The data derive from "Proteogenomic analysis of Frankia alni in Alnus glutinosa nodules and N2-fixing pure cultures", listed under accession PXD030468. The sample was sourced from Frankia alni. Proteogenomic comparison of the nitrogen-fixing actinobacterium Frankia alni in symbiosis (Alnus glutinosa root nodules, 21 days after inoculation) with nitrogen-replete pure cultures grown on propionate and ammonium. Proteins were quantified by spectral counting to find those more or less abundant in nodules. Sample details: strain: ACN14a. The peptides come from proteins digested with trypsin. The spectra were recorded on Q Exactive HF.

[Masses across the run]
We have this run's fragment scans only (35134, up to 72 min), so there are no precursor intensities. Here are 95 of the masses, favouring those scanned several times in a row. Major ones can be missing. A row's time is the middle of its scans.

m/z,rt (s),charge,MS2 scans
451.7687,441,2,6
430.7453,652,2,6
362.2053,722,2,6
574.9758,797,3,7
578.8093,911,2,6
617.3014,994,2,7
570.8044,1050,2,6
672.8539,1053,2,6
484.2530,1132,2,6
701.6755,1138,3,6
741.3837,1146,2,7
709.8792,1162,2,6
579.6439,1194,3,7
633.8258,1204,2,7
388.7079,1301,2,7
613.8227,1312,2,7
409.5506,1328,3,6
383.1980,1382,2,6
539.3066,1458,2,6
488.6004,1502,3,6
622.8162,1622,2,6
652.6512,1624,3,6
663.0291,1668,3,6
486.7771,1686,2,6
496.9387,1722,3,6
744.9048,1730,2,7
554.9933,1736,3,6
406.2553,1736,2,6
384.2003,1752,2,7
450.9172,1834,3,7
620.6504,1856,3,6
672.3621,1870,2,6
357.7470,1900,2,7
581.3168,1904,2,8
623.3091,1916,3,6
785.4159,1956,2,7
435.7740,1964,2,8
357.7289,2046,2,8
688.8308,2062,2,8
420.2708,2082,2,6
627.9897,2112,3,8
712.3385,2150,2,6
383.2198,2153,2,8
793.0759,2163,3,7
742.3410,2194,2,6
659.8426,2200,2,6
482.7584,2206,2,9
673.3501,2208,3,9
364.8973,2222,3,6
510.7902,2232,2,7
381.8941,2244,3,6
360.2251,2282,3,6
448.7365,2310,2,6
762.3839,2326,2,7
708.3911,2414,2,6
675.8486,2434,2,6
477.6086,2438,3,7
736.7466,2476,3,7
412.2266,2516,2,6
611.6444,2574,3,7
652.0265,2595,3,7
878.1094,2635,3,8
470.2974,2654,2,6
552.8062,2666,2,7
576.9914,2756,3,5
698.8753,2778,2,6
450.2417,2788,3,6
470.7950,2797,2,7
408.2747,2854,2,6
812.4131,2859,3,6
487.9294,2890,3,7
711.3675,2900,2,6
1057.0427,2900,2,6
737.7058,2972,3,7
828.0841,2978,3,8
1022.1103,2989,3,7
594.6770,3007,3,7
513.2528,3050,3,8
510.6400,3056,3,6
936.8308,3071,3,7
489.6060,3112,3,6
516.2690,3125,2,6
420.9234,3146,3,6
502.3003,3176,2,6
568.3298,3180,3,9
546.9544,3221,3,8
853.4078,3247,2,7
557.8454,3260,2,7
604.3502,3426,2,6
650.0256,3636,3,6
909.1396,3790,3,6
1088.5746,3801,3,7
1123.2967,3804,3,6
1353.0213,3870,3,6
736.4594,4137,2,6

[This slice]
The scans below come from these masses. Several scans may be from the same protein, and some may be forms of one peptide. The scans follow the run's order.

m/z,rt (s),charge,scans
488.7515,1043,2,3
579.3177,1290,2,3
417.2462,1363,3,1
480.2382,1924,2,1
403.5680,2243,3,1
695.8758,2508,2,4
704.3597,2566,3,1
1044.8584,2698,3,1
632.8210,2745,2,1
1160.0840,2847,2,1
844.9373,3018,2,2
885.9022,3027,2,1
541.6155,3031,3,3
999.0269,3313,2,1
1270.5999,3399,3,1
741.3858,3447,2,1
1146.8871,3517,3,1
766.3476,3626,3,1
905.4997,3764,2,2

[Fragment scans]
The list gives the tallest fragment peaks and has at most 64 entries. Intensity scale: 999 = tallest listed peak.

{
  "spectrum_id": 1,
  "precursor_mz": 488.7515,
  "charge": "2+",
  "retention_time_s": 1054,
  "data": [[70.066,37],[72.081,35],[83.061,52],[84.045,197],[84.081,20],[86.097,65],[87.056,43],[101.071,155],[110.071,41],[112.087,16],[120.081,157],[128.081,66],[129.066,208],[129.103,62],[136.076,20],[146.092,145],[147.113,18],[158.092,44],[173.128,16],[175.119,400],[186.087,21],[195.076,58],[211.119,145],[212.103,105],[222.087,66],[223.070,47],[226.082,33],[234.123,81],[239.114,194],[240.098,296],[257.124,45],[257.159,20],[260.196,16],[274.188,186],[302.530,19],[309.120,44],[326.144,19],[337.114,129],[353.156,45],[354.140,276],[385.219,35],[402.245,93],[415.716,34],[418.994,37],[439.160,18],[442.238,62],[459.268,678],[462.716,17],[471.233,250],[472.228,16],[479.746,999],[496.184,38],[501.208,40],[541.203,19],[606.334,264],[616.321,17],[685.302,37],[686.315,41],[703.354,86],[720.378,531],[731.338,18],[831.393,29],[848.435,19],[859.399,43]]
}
Suggested sequence: QQNFGQVR (secure)
Protein: Tellurium resistance protein terE (terE, Q0RDE6)
Annotation: 479.746 is parent-H2O++, 459.268 is y4, 720.378 is y6, 175.119 is y1, 240.098 is b2-NH3, 354.140 is b3-NH3, 606.334 is y5, 84.045 is Imm-Q-NH3, 239.114 is b2-H2O, 274.188 is y2, 120.081 is Imm-F, 101.071 is a1, 402.245 is y3, 703.354 is y6-NH3, 442.238 is y4-NH3, 257.124 is b2, 353.156 is b3-H2O, 158.092 is y1-NH3, 87.056 is Imm-N, 501.208 is b4-NH3, 685.302 is b6-H2O, 385.219 is y3-NH3, 72.081 is Imm-V, 186.087 is internal GQ, 257.159 is y2-NH3, 848.435 is y7, 112.087 is Imm-R-NH3

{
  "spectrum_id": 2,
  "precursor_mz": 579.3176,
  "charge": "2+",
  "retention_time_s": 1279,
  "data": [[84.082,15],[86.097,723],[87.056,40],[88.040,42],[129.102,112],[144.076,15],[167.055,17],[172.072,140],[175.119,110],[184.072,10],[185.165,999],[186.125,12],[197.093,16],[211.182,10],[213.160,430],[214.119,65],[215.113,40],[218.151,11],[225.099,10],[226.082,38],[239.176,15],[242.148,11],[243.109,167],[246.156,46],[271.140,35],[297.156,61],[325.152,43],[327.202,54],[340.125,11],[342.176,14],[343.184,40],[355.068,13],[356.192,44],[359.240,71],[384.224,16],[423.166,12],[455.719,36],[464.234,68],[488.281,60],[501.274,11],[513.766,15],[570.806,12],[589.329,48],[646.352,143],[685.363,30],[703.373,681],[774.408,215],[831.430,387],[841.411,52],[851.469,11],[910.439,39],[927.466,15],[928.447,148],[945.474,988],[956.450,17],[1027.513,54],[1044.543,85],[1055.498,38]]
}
Suggested sequence: IVNGAGGTEIAR (secure)
Protein: Tellurium resistance protein terE (terE, Q0RDE6)
Annotation: 185.165 is a2, 945.474 is y10, 86.097 is Imm-L/I, 703.373 is y7, 213.160 is b2, 831.430 is y9, 774.408 is y8, 243.109 is internal NGA, 928.447 is y10-NH3, 646.352 is y6, 172.072 is internal NG, 175.119 is y1, 1044.543 is y11, 359.240 is y3, 464.234 is y10-H2O++, 214.119 is internal VN, 488.281 is y4, 1027.513 is y11-NH3, 327.202 is b3, 589.329 is y5, 246.156 is y2, 87.056 is Imm-N, 343.184 is y7-H2O++, 271.140 is internal VNG, 685.363 is y7-H2O, 384.224 is b4, 513.766 is y11-H2O++, 144.076 is internal NG-CO, 927.466 is y10-H2O, 342.176 is internal VNGA, 570.806 is parent-NH3++, 186.125 is internal VN-CO

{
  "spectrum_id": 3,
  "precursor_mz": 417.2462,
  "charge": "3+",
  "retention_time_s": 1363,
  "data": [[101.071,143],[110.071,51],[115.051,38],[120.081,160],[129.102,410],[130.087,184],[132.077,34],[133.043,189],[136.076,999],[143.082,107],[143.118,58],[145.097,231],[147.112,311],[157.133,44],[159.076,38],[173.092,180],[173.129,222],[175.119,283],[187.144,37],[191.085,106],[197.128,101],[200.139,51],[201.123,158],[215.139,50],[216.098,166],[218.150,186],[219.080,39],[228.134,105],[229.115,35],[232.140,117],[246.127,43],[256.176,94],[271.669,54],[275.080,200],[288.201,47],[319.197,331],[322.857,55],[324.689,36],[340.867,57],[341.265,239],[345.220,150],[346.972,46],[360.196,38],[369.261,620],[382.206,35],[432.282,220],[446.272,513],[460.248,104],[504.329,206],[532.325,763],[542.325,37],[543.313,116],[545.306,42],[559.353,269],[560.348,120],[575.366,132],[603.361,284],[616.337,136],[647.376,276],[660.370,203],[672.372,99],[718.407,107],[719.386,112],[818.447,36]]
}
Suggested sequence: no reliable match

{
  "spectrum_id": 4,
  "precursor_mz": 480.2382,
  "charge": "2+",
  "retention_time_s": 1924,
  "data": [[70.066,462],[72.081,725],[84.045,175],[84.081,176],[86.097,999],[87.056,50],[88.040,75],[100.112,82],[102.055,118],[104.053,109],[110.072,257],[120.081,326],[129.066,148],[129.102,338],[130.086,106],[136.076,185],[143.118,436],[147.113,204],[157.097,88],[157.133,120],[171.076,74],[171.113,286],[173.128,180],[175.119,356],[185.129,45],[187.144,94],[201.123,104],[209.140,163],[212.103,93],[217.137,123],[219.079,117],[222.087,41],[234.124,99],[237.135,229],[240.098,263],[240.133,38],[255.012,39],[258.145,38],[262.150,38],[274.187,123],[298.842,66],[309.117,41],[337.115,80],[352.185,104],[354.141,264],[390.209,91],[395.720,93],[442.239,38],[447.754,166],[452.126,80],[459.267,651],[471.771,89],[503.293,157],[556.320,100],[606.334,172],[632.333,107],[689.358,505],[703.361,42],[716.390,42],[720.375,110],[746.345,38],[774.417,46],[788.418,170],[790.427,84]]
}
Against scan 1, this peptide measures about 17.03 Da lighter. The peaks in common include scan 1's y1, y2, y4, y5 and y6. Moved by the same mass: that scan's b2 to 240.098.
Suggested sequence: (pyro)-QQNFGQVR (secure)
Protein: Tellurium resistance protein terE (terE, Q0RDE6)
Annotation: 72.081 is Imm-V, 459.267 is y4, 175.119 is y1, 120.081 is Imm-F, 354.141 is b3, 240.098 is b2, 84.045 is a1, 606.334 is y5, 274.187 is y2, 720.375 is y6, 212.103 is a2, 337.115 is b3-NH3, 87.056 is Imm-N, 222.087 is b2-H2O, 442.239 is y4-NH3

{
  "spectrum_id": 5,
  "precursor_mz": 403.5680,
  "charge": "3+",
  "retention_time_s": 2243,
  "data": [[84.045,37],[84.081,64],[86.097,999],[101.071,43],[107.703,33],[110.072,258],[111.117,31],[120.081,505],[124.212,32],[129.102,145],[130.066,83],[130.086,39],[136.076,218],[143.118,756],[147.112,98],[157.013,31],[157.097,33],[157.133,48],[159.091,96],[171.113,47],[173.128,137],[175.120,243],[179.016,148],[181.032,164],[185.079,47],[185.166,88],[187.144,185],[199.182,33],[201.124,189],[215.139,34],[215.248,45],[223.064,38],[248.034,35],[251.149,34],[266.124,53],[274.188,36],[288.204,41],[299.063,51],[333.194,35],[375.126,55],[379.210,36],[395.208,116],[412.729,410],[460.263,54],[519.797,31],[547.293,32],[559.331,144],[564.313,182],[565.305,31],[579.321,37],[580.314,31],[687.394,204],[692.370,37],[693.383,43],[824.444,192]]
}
Suggested sequence: GITIHQVWVR (secure)
Protein: Zinc-binding oxidoreductase (FRAAL1683, Q0RQ40)
Annotation: 86.097 is Imm-L/I, 143.118 is a2, 412.729 is y6++, 110.072 is Imm-H, 175.120 is y1, 687.394 is y5, 824.444 is y6, 187.144 is internal IT-CO, 559.331 is y4, 159.091 is Imm-W, 460.263 is y3, 266.124 is internal HQ, 171.113 is b2, 101.071 is Imm-Q, 84.045 is Imm-Q-NH3, 379.210 is internal IHQ, 274.188 is y2, 251.149 is internal IH, 215.139 is internal IT, 519.797 is y8++

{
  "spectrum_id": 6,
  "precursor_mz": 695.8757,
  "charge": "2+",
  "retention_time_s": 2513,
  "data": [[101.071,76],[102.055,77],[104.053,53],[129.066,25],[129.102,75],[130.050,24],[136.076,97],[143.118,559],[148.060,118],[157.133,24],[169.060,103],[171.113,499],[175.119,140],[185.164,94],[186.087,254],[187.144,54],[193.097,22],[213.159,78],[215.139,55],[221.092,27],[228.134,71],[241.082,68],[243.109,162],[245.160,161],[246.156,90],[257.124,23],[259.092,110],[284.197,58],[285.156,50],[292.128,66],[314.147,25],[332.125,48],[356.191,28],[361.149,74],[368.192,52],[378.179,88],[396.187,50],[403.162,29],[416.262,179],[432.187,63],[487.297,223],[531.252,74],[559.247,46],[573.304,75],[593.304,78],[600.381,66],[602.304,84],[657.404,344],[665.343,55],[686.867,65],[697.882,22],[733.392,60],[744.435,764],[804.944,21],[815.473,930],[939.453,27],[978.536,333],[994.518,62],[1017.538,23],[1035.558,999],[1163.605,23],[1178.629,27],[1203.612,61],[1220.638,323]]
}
Suggested sequence: AVGQGYASGLAGIAR (secure)
Protein: Tellurium resistance protein terE (terE, Q0RDE6)
Annotation: 1035.558 is y11, 815.473 is y9, 744.435 is y8, 143.118 is a2, 171.113 is b2, 657.404 is y7, 978.536 is y10, 1220.638 is y13, 186.087 is internal GQ, 487.297 is y5, 416.262 is y4, 243.109 is internal GQG, 175.119 is y1, 136.076 is Imm-Y, 246.156 is y2, 602.304 is y13-NH3++, 101.071 is Imm-Q, 573.304 is y12-H2O++, 228.134 is b3, 600.381 is y6, 292.128 is internal GYA, 686.867 is parent-H2O++, 1203.612 is y13-NH3, 396.187 is b5-NH3, 285.156 is internal VGQ, 559.247 is b6-NH3, 356.191 is b4, 221.092 is internal GY, 129.066 is internal AG, 1017.538 is y11-H2O, 1163.605 is y12, 193.097 is internal GY-CO

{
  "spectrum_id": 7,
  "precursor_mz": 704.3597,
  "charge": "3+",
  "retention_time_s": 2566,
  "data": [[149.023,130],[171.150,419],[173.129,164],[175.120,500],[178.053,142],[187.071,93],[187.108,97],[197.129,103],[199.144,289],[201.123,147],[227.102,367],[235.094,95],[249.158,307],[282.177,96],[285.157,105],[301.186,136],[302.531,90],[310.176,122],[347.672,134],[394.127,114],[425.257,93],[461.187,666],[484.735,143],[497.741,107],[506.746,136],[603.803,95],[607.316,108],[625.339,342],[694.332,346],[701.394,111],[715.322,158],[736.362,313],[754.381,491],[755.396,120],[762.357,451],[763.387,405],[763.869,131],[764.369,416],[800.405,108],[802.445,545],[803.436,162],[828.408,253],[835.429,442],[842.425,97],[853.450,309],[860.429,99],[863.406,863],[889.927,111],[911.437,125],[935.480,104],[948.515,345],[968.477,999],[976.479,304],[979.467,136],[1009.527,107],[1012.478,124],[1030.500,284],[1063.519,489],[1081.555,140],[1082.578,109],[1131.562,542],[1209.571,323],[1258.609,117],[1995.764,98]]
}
Suggested sequence: GMRPDGTLTTIDVEAEHLR (secure)
Protein: Methyltransferase (O-methyltransferase) (FRAAL6092, Q0RCV8)
Annotation: 968.477 is y8, 175.120 is y1, 754.381 is y6, 835.429 is y15++, 625.339 is y5, 736.362 is y6-H2O, 853.450 is y7, 1030.500 is b10, 828.408 is b8, 715.322 is b7, 484.735 is y8++, 1081.555 is y9, 506.746 is b10-H2O++, 911.437 is b9-H2O, 1012.478 is b10-H2O, 1258.609 is b12, 800.405 is a8, 425.257 is y3

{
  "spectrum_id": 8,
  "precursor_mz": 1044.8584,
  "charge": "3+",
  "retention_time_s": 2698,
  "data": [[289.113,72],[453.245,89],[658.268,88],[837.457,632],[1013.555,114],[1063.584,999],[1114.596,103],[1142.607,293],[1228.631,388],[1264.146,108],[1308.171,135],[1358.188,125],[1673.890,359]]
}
Suggested sequence: SNSQTSAGDGTPAGGGLPAGGGAHLGQILQQAQK with an M+1 precursor (uncertain)
Protein: Nucleoid-associated protein FRAAL0611 (FRAAL0611, Q0RT18), if the peptide is right
Annotation: 1063.584 is y23++, 837.457 is y17++, 1228.631 is y27++, 1673.890 is y17, 1142.607 is y25++, 1358.188 is y30++, 1264.146 is y28++, 453.245 is internal PAGGGL, 658.268 is b7-H2O, 289.113 is b3

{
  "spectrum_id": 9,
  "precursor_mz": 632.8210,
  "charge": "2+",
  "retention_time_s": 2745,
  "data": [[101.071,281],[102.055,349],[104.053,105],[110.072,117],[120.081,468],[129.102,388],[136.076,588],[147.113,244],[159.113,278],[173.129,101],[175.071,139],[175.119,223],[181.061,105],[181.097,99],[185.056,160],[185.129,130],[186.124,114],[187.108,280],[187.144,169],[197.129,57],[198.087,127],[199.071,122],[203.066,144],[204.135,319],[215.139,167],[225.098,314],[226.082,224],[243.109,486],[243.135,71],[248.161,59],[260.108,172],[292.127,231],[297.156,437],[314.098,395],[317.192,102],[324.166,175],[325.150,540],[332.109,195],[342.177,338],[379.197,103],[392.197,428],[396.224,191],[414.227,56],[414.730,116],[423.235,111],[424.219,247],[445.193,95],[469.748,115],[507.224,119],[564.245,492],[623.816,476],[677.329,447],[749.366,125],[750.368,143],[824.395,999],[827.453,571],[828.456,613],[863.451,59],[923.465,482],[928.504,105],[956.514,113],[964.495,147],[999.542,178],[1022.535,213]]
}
Suggested sequence: no confident match

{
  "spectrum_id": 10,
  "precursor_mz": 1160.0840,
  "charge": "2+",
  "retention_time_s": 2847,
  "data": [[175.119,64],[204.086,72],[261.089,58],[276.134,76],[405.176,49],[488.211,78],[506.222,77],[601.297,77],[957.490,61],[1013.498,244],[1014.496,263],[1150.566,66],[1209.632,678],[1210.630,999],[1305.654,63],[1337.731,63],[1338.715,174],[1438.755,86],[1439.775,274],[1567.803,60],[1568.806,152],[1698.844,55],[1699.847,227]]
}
Suggested sequence: no peptide assigned

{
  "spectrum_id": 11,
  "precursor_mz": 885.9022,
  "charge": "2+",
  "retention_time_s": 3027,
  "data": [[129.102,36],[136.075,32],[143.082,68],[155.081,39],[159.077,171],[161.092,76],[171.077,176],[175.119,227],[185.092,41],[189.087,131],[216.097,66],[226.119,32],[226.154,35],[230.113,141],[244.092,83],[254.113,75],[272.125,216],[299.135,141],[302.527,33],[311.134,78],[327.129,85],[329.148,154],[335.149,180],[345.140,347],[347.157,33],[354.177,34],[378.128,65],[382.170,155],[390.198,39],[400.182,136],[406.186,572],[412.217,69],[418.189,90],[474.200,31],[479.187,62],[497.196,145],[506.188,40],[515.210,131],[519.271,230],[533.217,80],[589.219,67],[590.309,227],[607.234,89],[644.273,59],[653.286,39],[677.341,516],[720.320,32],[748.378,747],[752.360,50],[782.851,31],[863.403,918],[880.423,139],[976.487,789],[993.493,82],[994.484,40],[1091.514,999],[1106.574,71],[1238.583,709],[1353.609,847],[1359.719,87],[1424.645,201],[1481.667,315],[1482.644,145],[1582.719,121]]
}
Suggested sequence: STTGADFDLDASAIAC(cam)R (secure)
Protein: Tellurium resistance protein terE (terE, Q0RDE6)
Annotation: 1091.514 is y10, 863.403 is y8, 1353.609 is y12, 976.487 is y9, 748.378 is y7, 1238.583 is y11, 406.186 is y3, 677.341 is y6, 345.140 is internal TGAD, 1481.667 is y14, 519.271 is y4, 590.309 is y5, 175.119 is y1, 272.125 is b3-H2O, 1424.645 is y13, 335.149 is y2, 171.077 is b2-H2O, 159.077 is internal TG, 329.148 is b4-H2O, 230.113 is internal TGA, 400.182 is b5-H2O, 189.087 is b2, 515.210 is b6-H2O, 1582.719 is y15, 418.189 is b5, 244.092 is internal GAD, 533.217 is b6, 161.092 is a2, 378.128 is internal DFD, 390.198 is a5, 347.157 is b4, 782.851 is y15-H2O++

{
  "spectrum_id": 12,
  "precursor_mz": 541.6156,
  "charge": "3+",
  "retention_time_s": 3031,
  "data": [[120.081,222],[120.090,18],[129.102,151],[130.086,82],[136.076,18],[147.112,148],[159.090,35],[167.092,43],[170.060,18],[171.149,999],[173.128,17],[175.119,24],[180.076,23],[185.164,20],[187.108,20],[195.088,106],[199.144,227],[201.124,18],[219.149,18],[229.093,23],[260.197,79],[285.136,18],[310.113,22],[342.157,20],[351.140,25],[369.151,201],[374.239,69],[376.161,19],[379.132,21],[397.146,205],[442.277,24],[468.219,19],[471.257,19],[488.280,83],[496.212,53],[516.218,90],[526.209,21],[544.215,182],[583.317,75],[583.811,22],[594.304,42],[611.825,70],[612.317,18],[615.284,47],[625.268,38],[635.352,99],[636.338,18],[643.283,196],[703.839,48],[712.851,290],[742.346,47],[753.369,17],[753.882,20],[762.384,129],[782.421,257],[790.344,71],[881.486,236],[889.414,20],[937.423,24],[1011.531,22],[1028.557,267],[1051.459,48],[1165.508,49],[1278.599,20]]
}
Suggested sequence: VVSDGHFVFFNNLK (secure)
Protein: Tellurium resistance protein terE (terE, Q0RDE6)
Annotation: 171.149 is a2, 712.851 is y12++, 1028.557 is y8, 782.421 is y6, 881.486 is y7, 199.144 is b2, 120.081 is Imm-F, 397.146 is internal SDGH, 129.102 is y1-H2O, 147.112 is y1, 762.384 is y13++, 195.088 is internal GH, 635.352 is y5, 488.280 is y4, 130.086 is y1-NH3, 260.197 is y2, 583.317 is y9++, 611.825 is y10++, 374.239 is y3, 703.839 is y12-H2O++, 742.346 is b7, 167.092 is internal GH-CO, 229.093 is internal NN, 310.113 is internal DGH, 1011.531 is y8-NH3, 342.157 is internal GHF, 187.108 is internal VS, 376.161 is internal FNN, 471.257 is y4-NH3, 285.136 is internal HF

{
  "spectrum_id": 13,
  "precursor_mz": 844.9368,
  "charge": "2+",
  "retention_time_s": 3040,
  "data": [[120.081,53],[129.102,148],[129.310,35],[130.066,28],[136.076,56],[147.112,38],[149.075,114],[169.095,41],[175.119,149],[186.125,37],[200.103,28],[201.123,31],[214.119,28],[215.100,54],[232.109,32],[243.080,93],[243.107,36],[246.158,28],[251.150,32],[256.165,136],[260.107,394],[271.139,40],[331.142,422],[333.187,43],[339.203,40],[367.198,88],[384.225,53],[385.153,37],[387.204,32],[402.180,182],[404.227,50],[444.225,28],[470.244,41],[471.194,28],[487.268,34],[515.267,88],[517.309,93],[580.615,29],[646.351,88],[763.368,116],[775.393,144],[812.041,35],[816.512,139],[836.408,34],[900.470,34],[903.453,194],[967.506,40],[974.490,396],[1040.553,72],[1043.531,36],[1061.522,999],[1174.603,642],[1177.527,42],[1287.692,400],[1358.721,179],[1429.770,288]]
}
Suggested sequence: MQAALLSAQEELASAR (secure)
Protein: Nucleoid-associated protein FRAAL0611 (FRAAL0611, Q0RT18)
Annotation: 1061.522 is y10, 1174.603 is y11, 331.142 is b3, 1287.692 is y12, 974.490 is y9, 260.107 is b2, 1429.770 is y14, 903.453 is y8, 402.180 is b4, 1358.721 is y13, 175.119 is y1, 775.393 is y7, 256.165 is internal AAL, 243.080 is b2-NH3, 517.309 is y5, 515.267 is b5, 646.351 is y6, 384.225 is internal QAAL, 404.227 is y4, 333.187 is y3, 271.139 is internal QAA, 385.153 is b4-NH3, 487.268 is a5, 387.204 is y4-NH3, 232.109 is a2, 201.123 is internal LS, 200.103 is internal QA, 246.158 is y2

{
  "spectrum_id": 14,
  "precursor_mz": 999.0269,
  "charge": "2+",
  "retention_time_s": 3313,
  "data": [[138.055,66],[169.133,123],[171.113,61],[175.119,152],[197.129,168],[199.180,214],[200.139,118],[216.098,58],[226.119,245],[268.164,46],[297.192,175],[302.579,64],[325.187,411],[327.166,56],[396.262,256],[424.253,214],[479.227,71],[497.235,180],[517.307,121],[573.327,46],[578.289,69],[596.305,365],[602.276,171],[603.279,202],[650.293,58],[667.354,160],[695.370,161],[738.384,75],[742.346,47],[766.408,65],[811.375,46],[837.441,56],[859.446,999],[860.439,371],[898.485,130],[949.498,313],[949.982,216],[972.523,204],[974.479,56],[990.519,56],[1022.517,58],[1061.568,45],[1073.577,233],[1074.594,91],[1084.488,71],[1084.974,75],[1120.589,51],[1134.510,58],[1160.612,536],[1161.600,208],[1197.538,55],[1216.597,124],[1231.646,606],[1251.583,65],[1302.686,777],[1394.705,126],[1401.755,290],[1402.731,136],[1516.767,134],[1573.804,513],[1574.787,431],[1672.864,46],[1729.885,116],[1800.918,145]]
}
Suggested sequence: VPAGVGDVAASTLPMNGLTAR (secure)
Protein: Zinc-binding oxidoreductase (FRAAL1683, Q0RQ40)
Annotation: 859.446 is y8, 1302.686 is y13, 1231.646 is y12, 1160.612 is y11, 1573.804 is y16, 325.187 is b4, 596.305 is b7, 949.498 is y20++, 1401.755 is y14, 396.262 is a5, 226.119 is internal PAG, 1073.577 is y10, 424.253 is b5, 972.523 is y9, 497.235 is internal PAGVGD, 297.192 is a4, 197.129 is b2, 695.370 is b8, 175.119 is y1, 1800.918 is y19, 1516.767 is y15, 169.133 is a2, 517.307 is y5, 1729.885 is y18, 578.289 is b7-H2O, 766.408 is b9, 171.113 is internal VA, 837.441 is b10, 990.519 is parent-NH3++, 1120.589 is b13-H2O, 268.164 is b3, 1672.864 is y17

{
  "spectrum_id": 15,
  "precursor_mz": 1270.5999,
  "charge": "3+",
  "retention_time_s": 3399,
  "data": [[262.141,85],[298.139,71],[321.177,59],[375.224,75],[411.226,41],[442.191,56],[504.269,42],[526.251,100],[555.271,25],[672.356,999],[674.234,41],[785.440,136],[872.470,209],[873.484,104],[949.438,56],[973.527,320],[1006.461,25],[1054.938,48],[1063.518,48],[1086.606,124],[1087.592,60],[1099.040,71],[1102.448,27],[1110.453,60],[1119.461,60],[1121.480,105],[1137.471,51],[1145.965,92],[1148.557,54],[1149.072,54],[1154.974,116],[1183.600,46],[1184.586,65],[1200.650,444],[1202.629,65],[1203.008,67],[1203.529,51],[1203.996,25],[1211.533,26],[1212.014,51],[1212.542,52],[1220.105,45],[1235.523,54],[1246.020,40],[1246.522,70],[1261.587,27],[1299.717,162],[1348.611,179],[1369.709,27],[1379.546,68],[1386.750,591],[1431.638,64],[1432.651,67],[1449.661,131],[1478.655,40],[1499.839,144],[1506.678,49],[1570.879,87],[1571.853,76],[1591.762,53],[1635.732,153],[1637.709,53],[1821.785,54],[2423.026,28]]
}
Suggested sequence: SPEGAIEHQGDNLTGEGEGDDEAISVNLTSLPAEIDK with an M+2 precursor (secure)
Protein: Tellurium resistance protein terE (terE, Q0RDE6)
Annotation: 672.356 is y6, 1386.750 is y13, 1200.650 is y11, 973.527 is y9, 872.470 is y8, 1348.611 is b13, 1299.717 is y12, 1635.732 is b16, 1499.839 is y14, 785.440 is y7, 1449.661 is b14, 1086.606 is y10, 1154.974 is b23++, 1121.480 is b11, 526.251 is internal PAEID, 1145.965 is b23-H2O++, 1570.879 is y15, 262.141 is y2, 375.224 is y3, 298.139 is internal PAE, 1246.522 is b25-NH3++, 1203.008 is b24-NH3++, 1432.651 is b14-NH3, 1431.638 is b14-H2O, 1110.453 is b22-H2O++, 1119.461 is b22++, 949.438 is b9, 442.191 is b5, 1821.785 is b18, 1235.523 is b12, 1506.678 is b15, 1054.938 is b21++, 504.269 is y4, 411.226 is internal LPAE, 1246.020 is b25-H2O++, 1369.709 is y13-NH3, 1211.533 is b24++, 555.271 is b6, 1006.461 is b10

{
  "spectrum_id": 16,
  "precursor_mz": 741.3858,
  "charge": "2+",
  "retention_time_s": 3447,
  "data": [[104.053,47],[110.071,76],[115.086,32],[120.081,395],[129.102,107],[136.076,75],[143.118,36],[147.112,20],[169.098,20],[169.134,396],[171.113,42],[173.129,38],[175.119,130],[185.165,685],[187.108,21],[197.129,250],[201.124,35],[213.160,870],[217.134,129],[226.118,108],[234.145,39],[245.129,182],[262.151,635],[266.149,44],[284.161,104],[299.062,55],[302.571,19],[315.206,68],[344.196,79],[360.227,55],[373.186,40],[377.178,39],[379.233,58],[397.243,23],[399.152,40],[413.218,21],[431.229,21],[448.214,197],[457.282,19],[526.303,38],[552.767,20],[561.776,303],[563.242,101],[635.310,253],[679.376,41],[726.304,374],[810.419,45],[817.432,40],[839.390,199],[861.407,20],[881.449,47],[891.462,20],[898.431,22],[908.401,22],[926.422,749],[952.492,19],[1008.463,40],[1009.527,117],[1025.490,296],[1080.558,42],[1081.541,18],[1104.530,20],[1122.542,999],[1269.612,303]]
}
Suggested sequence: IVFPVSIYDADSR (secure)
Protein: Tellurium resistance protein terE (terE, Q0RDE6)
Annotation: 1122.542 is y10, 213.160 is b2, 926.422 is y8, 185.165 is a2, 262.151 is y2, 169.134 is internal PV-CO, 120.081 is Imm-F, 726.304 is y6, 561.776 is y10++, 1269.612 is y11, 1025.490 is y9, 635.310 is y11++, 197.129 is internal PV, 839.390 is y7, 448.214 is y4, 245.129 is internal FP, 175.119 is y1, 217.134 is internal FP-CO, 284.161 is internal PVS, 563.242 is y5, 344.196 is internal VFP, 136.076 is Imm-Y, 360.227 is b3, 266.149 is internal PVS-H2O, 1008.463 is y9-NH3, 377.178 is y3, 173.129 is internal SI-CO, 201.124 is internal SI, 397.243 is internal PVSI, 187.108 is internal VS, 431.229 is internal FPVS, 169.098 is internal VS-H2O, 552.767 is y10-H2O++, 1104.530 is y10-H2O, 457.282 is b4
Likely also present: KVSGPVVVADGMAGAAMYELVR, 3+, precursor 740.72. Ions: 315.206 is b3, 679.376 is y5, 810.419 is y6, 881.449 is y7, 952.492 is y8, 1080.558 is y10

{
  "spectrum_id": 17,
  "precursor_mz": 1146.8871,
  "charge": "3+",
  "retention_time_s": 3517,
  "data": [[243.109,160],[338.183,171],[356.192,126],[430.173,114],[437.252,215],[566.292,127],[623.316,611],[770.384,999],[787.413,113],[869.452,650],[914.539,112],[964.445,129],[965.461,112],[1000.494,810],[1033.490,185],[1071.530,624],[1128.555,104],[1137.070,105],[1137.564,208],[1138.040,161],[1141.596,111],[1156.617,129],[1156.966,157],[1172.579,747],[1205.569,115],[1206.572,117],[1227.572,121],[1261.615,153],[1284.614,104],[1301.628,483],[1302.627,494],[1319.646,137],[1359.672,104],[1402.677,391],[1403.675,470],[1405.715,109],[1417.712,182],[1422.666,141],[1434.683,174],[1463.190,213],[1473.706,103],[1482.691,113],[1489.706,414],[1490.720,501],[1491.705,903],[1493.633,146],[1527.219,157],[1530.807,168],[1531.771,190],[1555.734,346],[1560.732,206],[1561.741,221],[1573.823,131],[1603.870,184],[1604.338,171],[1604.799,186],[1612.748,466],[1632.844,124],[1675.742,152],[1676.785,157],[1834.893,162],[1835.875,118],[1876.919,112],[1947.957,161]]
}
Suggested sequence: IVN(deam)GAGGTEIARYDLTEDASTETAMVFGEVYR with an M+2 precursor (uncertain) or IVNGAGGTEIARYDLTEDASTETAMVFGEVYR with an M+3 precursor (uncertain)
Protein: Tellurium resistance protein terE (terE, Q0RDE6)
Annotation, taking the likeliest candidate: 770.384 is y6, 1491.705 is b29-H2O++, 1000.494 is y8, 1172.579 is y10, 869.452 is y7, 1071.530 is y9, 623.316 is y5, 1490.720 is y13 isotope, 1302.627 is y11 isotope, 1301.628 is y11, 1403.675 is y12 isotope, 1612.748 is y30++, 1489.706 is y13, 1402.677 is y12, 1561.741 is y14 isotope, 437.252 is y3, 1560.732 is y14, 1531.771 is b15, 338.183 is y2, 1947.957 is b19, 243.109 is internal GAGG, 1675.742 is y15, 566.292 is y4, 1632.844 is b16, 1482.691 is y27-NH3++, 1876.919 is b18, 965.461 is b19-H2O++, 1284.614 is b25++

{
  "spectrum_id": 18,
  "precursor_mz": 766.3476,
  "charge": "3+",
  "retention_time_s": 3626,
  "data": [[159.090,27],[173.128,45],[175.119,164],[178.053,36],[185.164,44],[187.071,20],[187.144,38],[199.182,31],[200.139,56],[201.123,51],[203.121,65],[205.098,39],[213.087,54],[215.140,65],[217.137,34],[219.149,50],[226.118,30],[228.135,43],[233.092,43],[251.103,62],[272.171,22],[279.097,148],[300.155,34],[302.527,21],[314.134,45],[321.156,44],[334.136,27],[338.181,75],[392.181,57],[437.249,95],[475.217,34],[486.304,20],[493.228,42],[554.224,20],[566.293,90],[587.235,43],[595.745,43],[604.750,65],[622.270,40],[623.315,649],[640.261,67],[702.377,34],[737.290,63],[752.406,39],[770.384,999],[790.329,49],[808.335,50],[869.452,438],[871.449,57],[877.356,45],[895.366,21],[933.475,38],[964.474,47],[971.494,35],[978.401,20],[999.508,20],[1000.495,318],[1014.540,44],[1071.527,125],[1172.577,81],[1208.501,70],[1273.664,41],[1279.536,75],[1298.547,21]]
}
Suggested sequence: YDLTEDASTETAMVFGEVYR (secure)
Protein: Tellurium resistance protein terE (terE, Q0RDE6)
Annotation: 770.384 is y6, 623.315 is y5, 869.452 is y7, 1000.495 is y8, 175.119 is y1, 279.097 is b2, 1071.527 is y9, 437.249 is y3, 566.293 is y4, 1172.577 is y10, 338.181 is y2, 1279.536 is b12-H2O, 1208.501 is b11-H2O, 215.140 is internal LT, 737.290 is b6, 251.103 is a2, 392.181 is b3, 808.335 is b7, 790.329 is b7-H2O, 877.356 is b8-H2O, 321.156 is y2-NH3, 493.228 is b4, 622.270 is b5, 205.098 is internal FG, 187.144 is internal LT-CO, 475.217 is b4-H2O, 895.366 is b8, 978.401 is b9-H2O, 187.071 is internal DA

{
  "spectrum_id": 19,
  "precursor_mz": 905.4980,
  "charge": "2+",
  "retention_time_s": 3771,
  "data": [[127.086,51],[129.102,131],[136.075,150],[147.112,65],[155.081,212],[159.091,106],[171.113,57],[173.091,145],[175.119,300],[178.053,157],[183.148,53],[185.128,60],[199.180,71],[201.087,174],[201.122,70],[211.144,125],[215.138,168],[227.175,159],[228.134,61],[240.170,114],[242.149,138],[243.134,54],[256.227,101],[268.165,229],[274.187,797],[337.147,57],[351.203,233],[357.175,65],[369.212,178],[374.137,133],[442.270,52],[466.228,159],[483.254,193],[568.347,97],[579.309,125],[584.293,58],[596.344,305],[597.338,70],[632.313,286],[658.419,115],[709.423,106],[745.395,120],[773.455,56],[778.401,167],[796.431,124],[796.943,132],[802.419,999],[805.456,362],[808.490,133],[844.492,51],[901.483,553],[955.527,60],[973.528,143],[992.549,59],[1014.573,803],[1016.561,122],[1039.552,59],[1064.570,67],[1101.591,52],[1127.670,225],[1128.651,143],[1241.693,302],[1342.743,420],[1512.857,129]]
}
Suggested sequence: EAPGLTNILVGLGWDVR (secure)
Protein: Tellurium resistance protein terE (terE, Q0RDE6)
Annotation: 802.419 is y7, 1014.573 is y9, 274.187 is y2, 901.483 is y8, 1342.743 is y12, 805.456 is y15++, 596.344 is internal PGLTNI, 1241.693 is y11, 175.119 is y1, 632.313 is y5, 268.165 is internal PGL, 1127.670 is y10, 155.081 is internal PG, 483.254 is internal PGLTN, 369.212 is internal PGLT, 201.087 is b2, 215.138 is internal LT, 778.401 is b8-H2O, 227.175 is internal IL, 173.091 is a2, 796.943 is y15-NH3++, 1512.857 is y14, 796.431 is b8, 745.395 is y6, 159.091 is Imm-W, 199.180 is internal IL-CO, 228.134 is internal NI, 171.113 is internal GL, 337.147 is b4-H2O, 127.086 is internal PG-CO

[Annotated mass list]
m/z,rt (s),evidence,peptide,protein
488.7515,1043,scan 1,QQNFGQVR,terE
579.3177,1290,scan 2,IVNGAGGTEIAR,terE
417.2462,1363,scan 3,unknown,-
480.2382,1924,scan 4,(pyro)-QQNFGQVR,terE
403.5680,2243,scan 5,GITIHQVWVR,Zinc-binding oxidoreductase (Q0RQ40)
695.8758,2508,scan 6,AVGQGYASGLAGIAR,terE
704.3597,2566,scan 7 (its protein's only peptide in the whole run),GMRPDGTLTTIDVEAEHLR,Methyltransferase (O-methyltransferase) (Q0RCV8) (rests on one peptide)
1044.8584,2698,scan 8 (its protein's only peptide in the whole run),SNSQTSAGDGTPAGGGLPAGGGAHLGQILQQAQK with an M+1 precursor (uncertain),"Nucleoid-associated protein FRAAL0611 (Q0RT18), if the peptide is right (rests on one peptide)"
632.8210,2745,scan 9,unknown,-
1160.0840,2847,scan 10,unknown,-
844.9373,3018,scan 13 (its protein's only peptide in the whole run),MQAALLSAQEELASAR,Nucleoid-associated protein FRAAL0611 (Q0RT18) (rests on one peptide)
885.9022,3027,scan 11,STTGADFDLDASAIAC(cam)R,terE
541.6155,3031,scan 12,VVSDGHFVFFNNLK,terE
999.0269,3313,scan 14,VPAGVGDVAASTLPMNGLTAR,Zinc-binding oxidoreductase (Q0RQ40)
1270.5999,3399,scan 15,SPEGAIEHQGDNLTGEGEGDDEAISVNLTSLPAEIDK with an M+2 precursor,terE
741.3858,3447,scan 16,IVFPVSIYDADSR,terE
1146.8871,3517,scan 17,IVN(deam)GAGGTEIARYDLTEDASTETAMVFGEVYR with an M+2 precursor (uncertain),terE
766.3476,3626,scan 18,YDLTEDASTETAMVFGEVYR,terE
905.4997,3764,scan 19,EAPGLTNILVGLGWDVR,terE

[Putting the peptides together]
- Scans 1, 2, 4, 6, 11, 12, 15, 16, 17, 18 and 19: 10 peptides of Tellurium resistance protein terE (terE, Q0RDE6). These scans cover residues 16-49, 54-125, 131-162 and 171-185 of its 191 residues.
- Scans 5 and 14: 2 peptides of Zinc-binding oxidoreductase (FRAAL1683, Q0RQ40). These scans cover residues 113-133 and 246-255 of its 309 residues.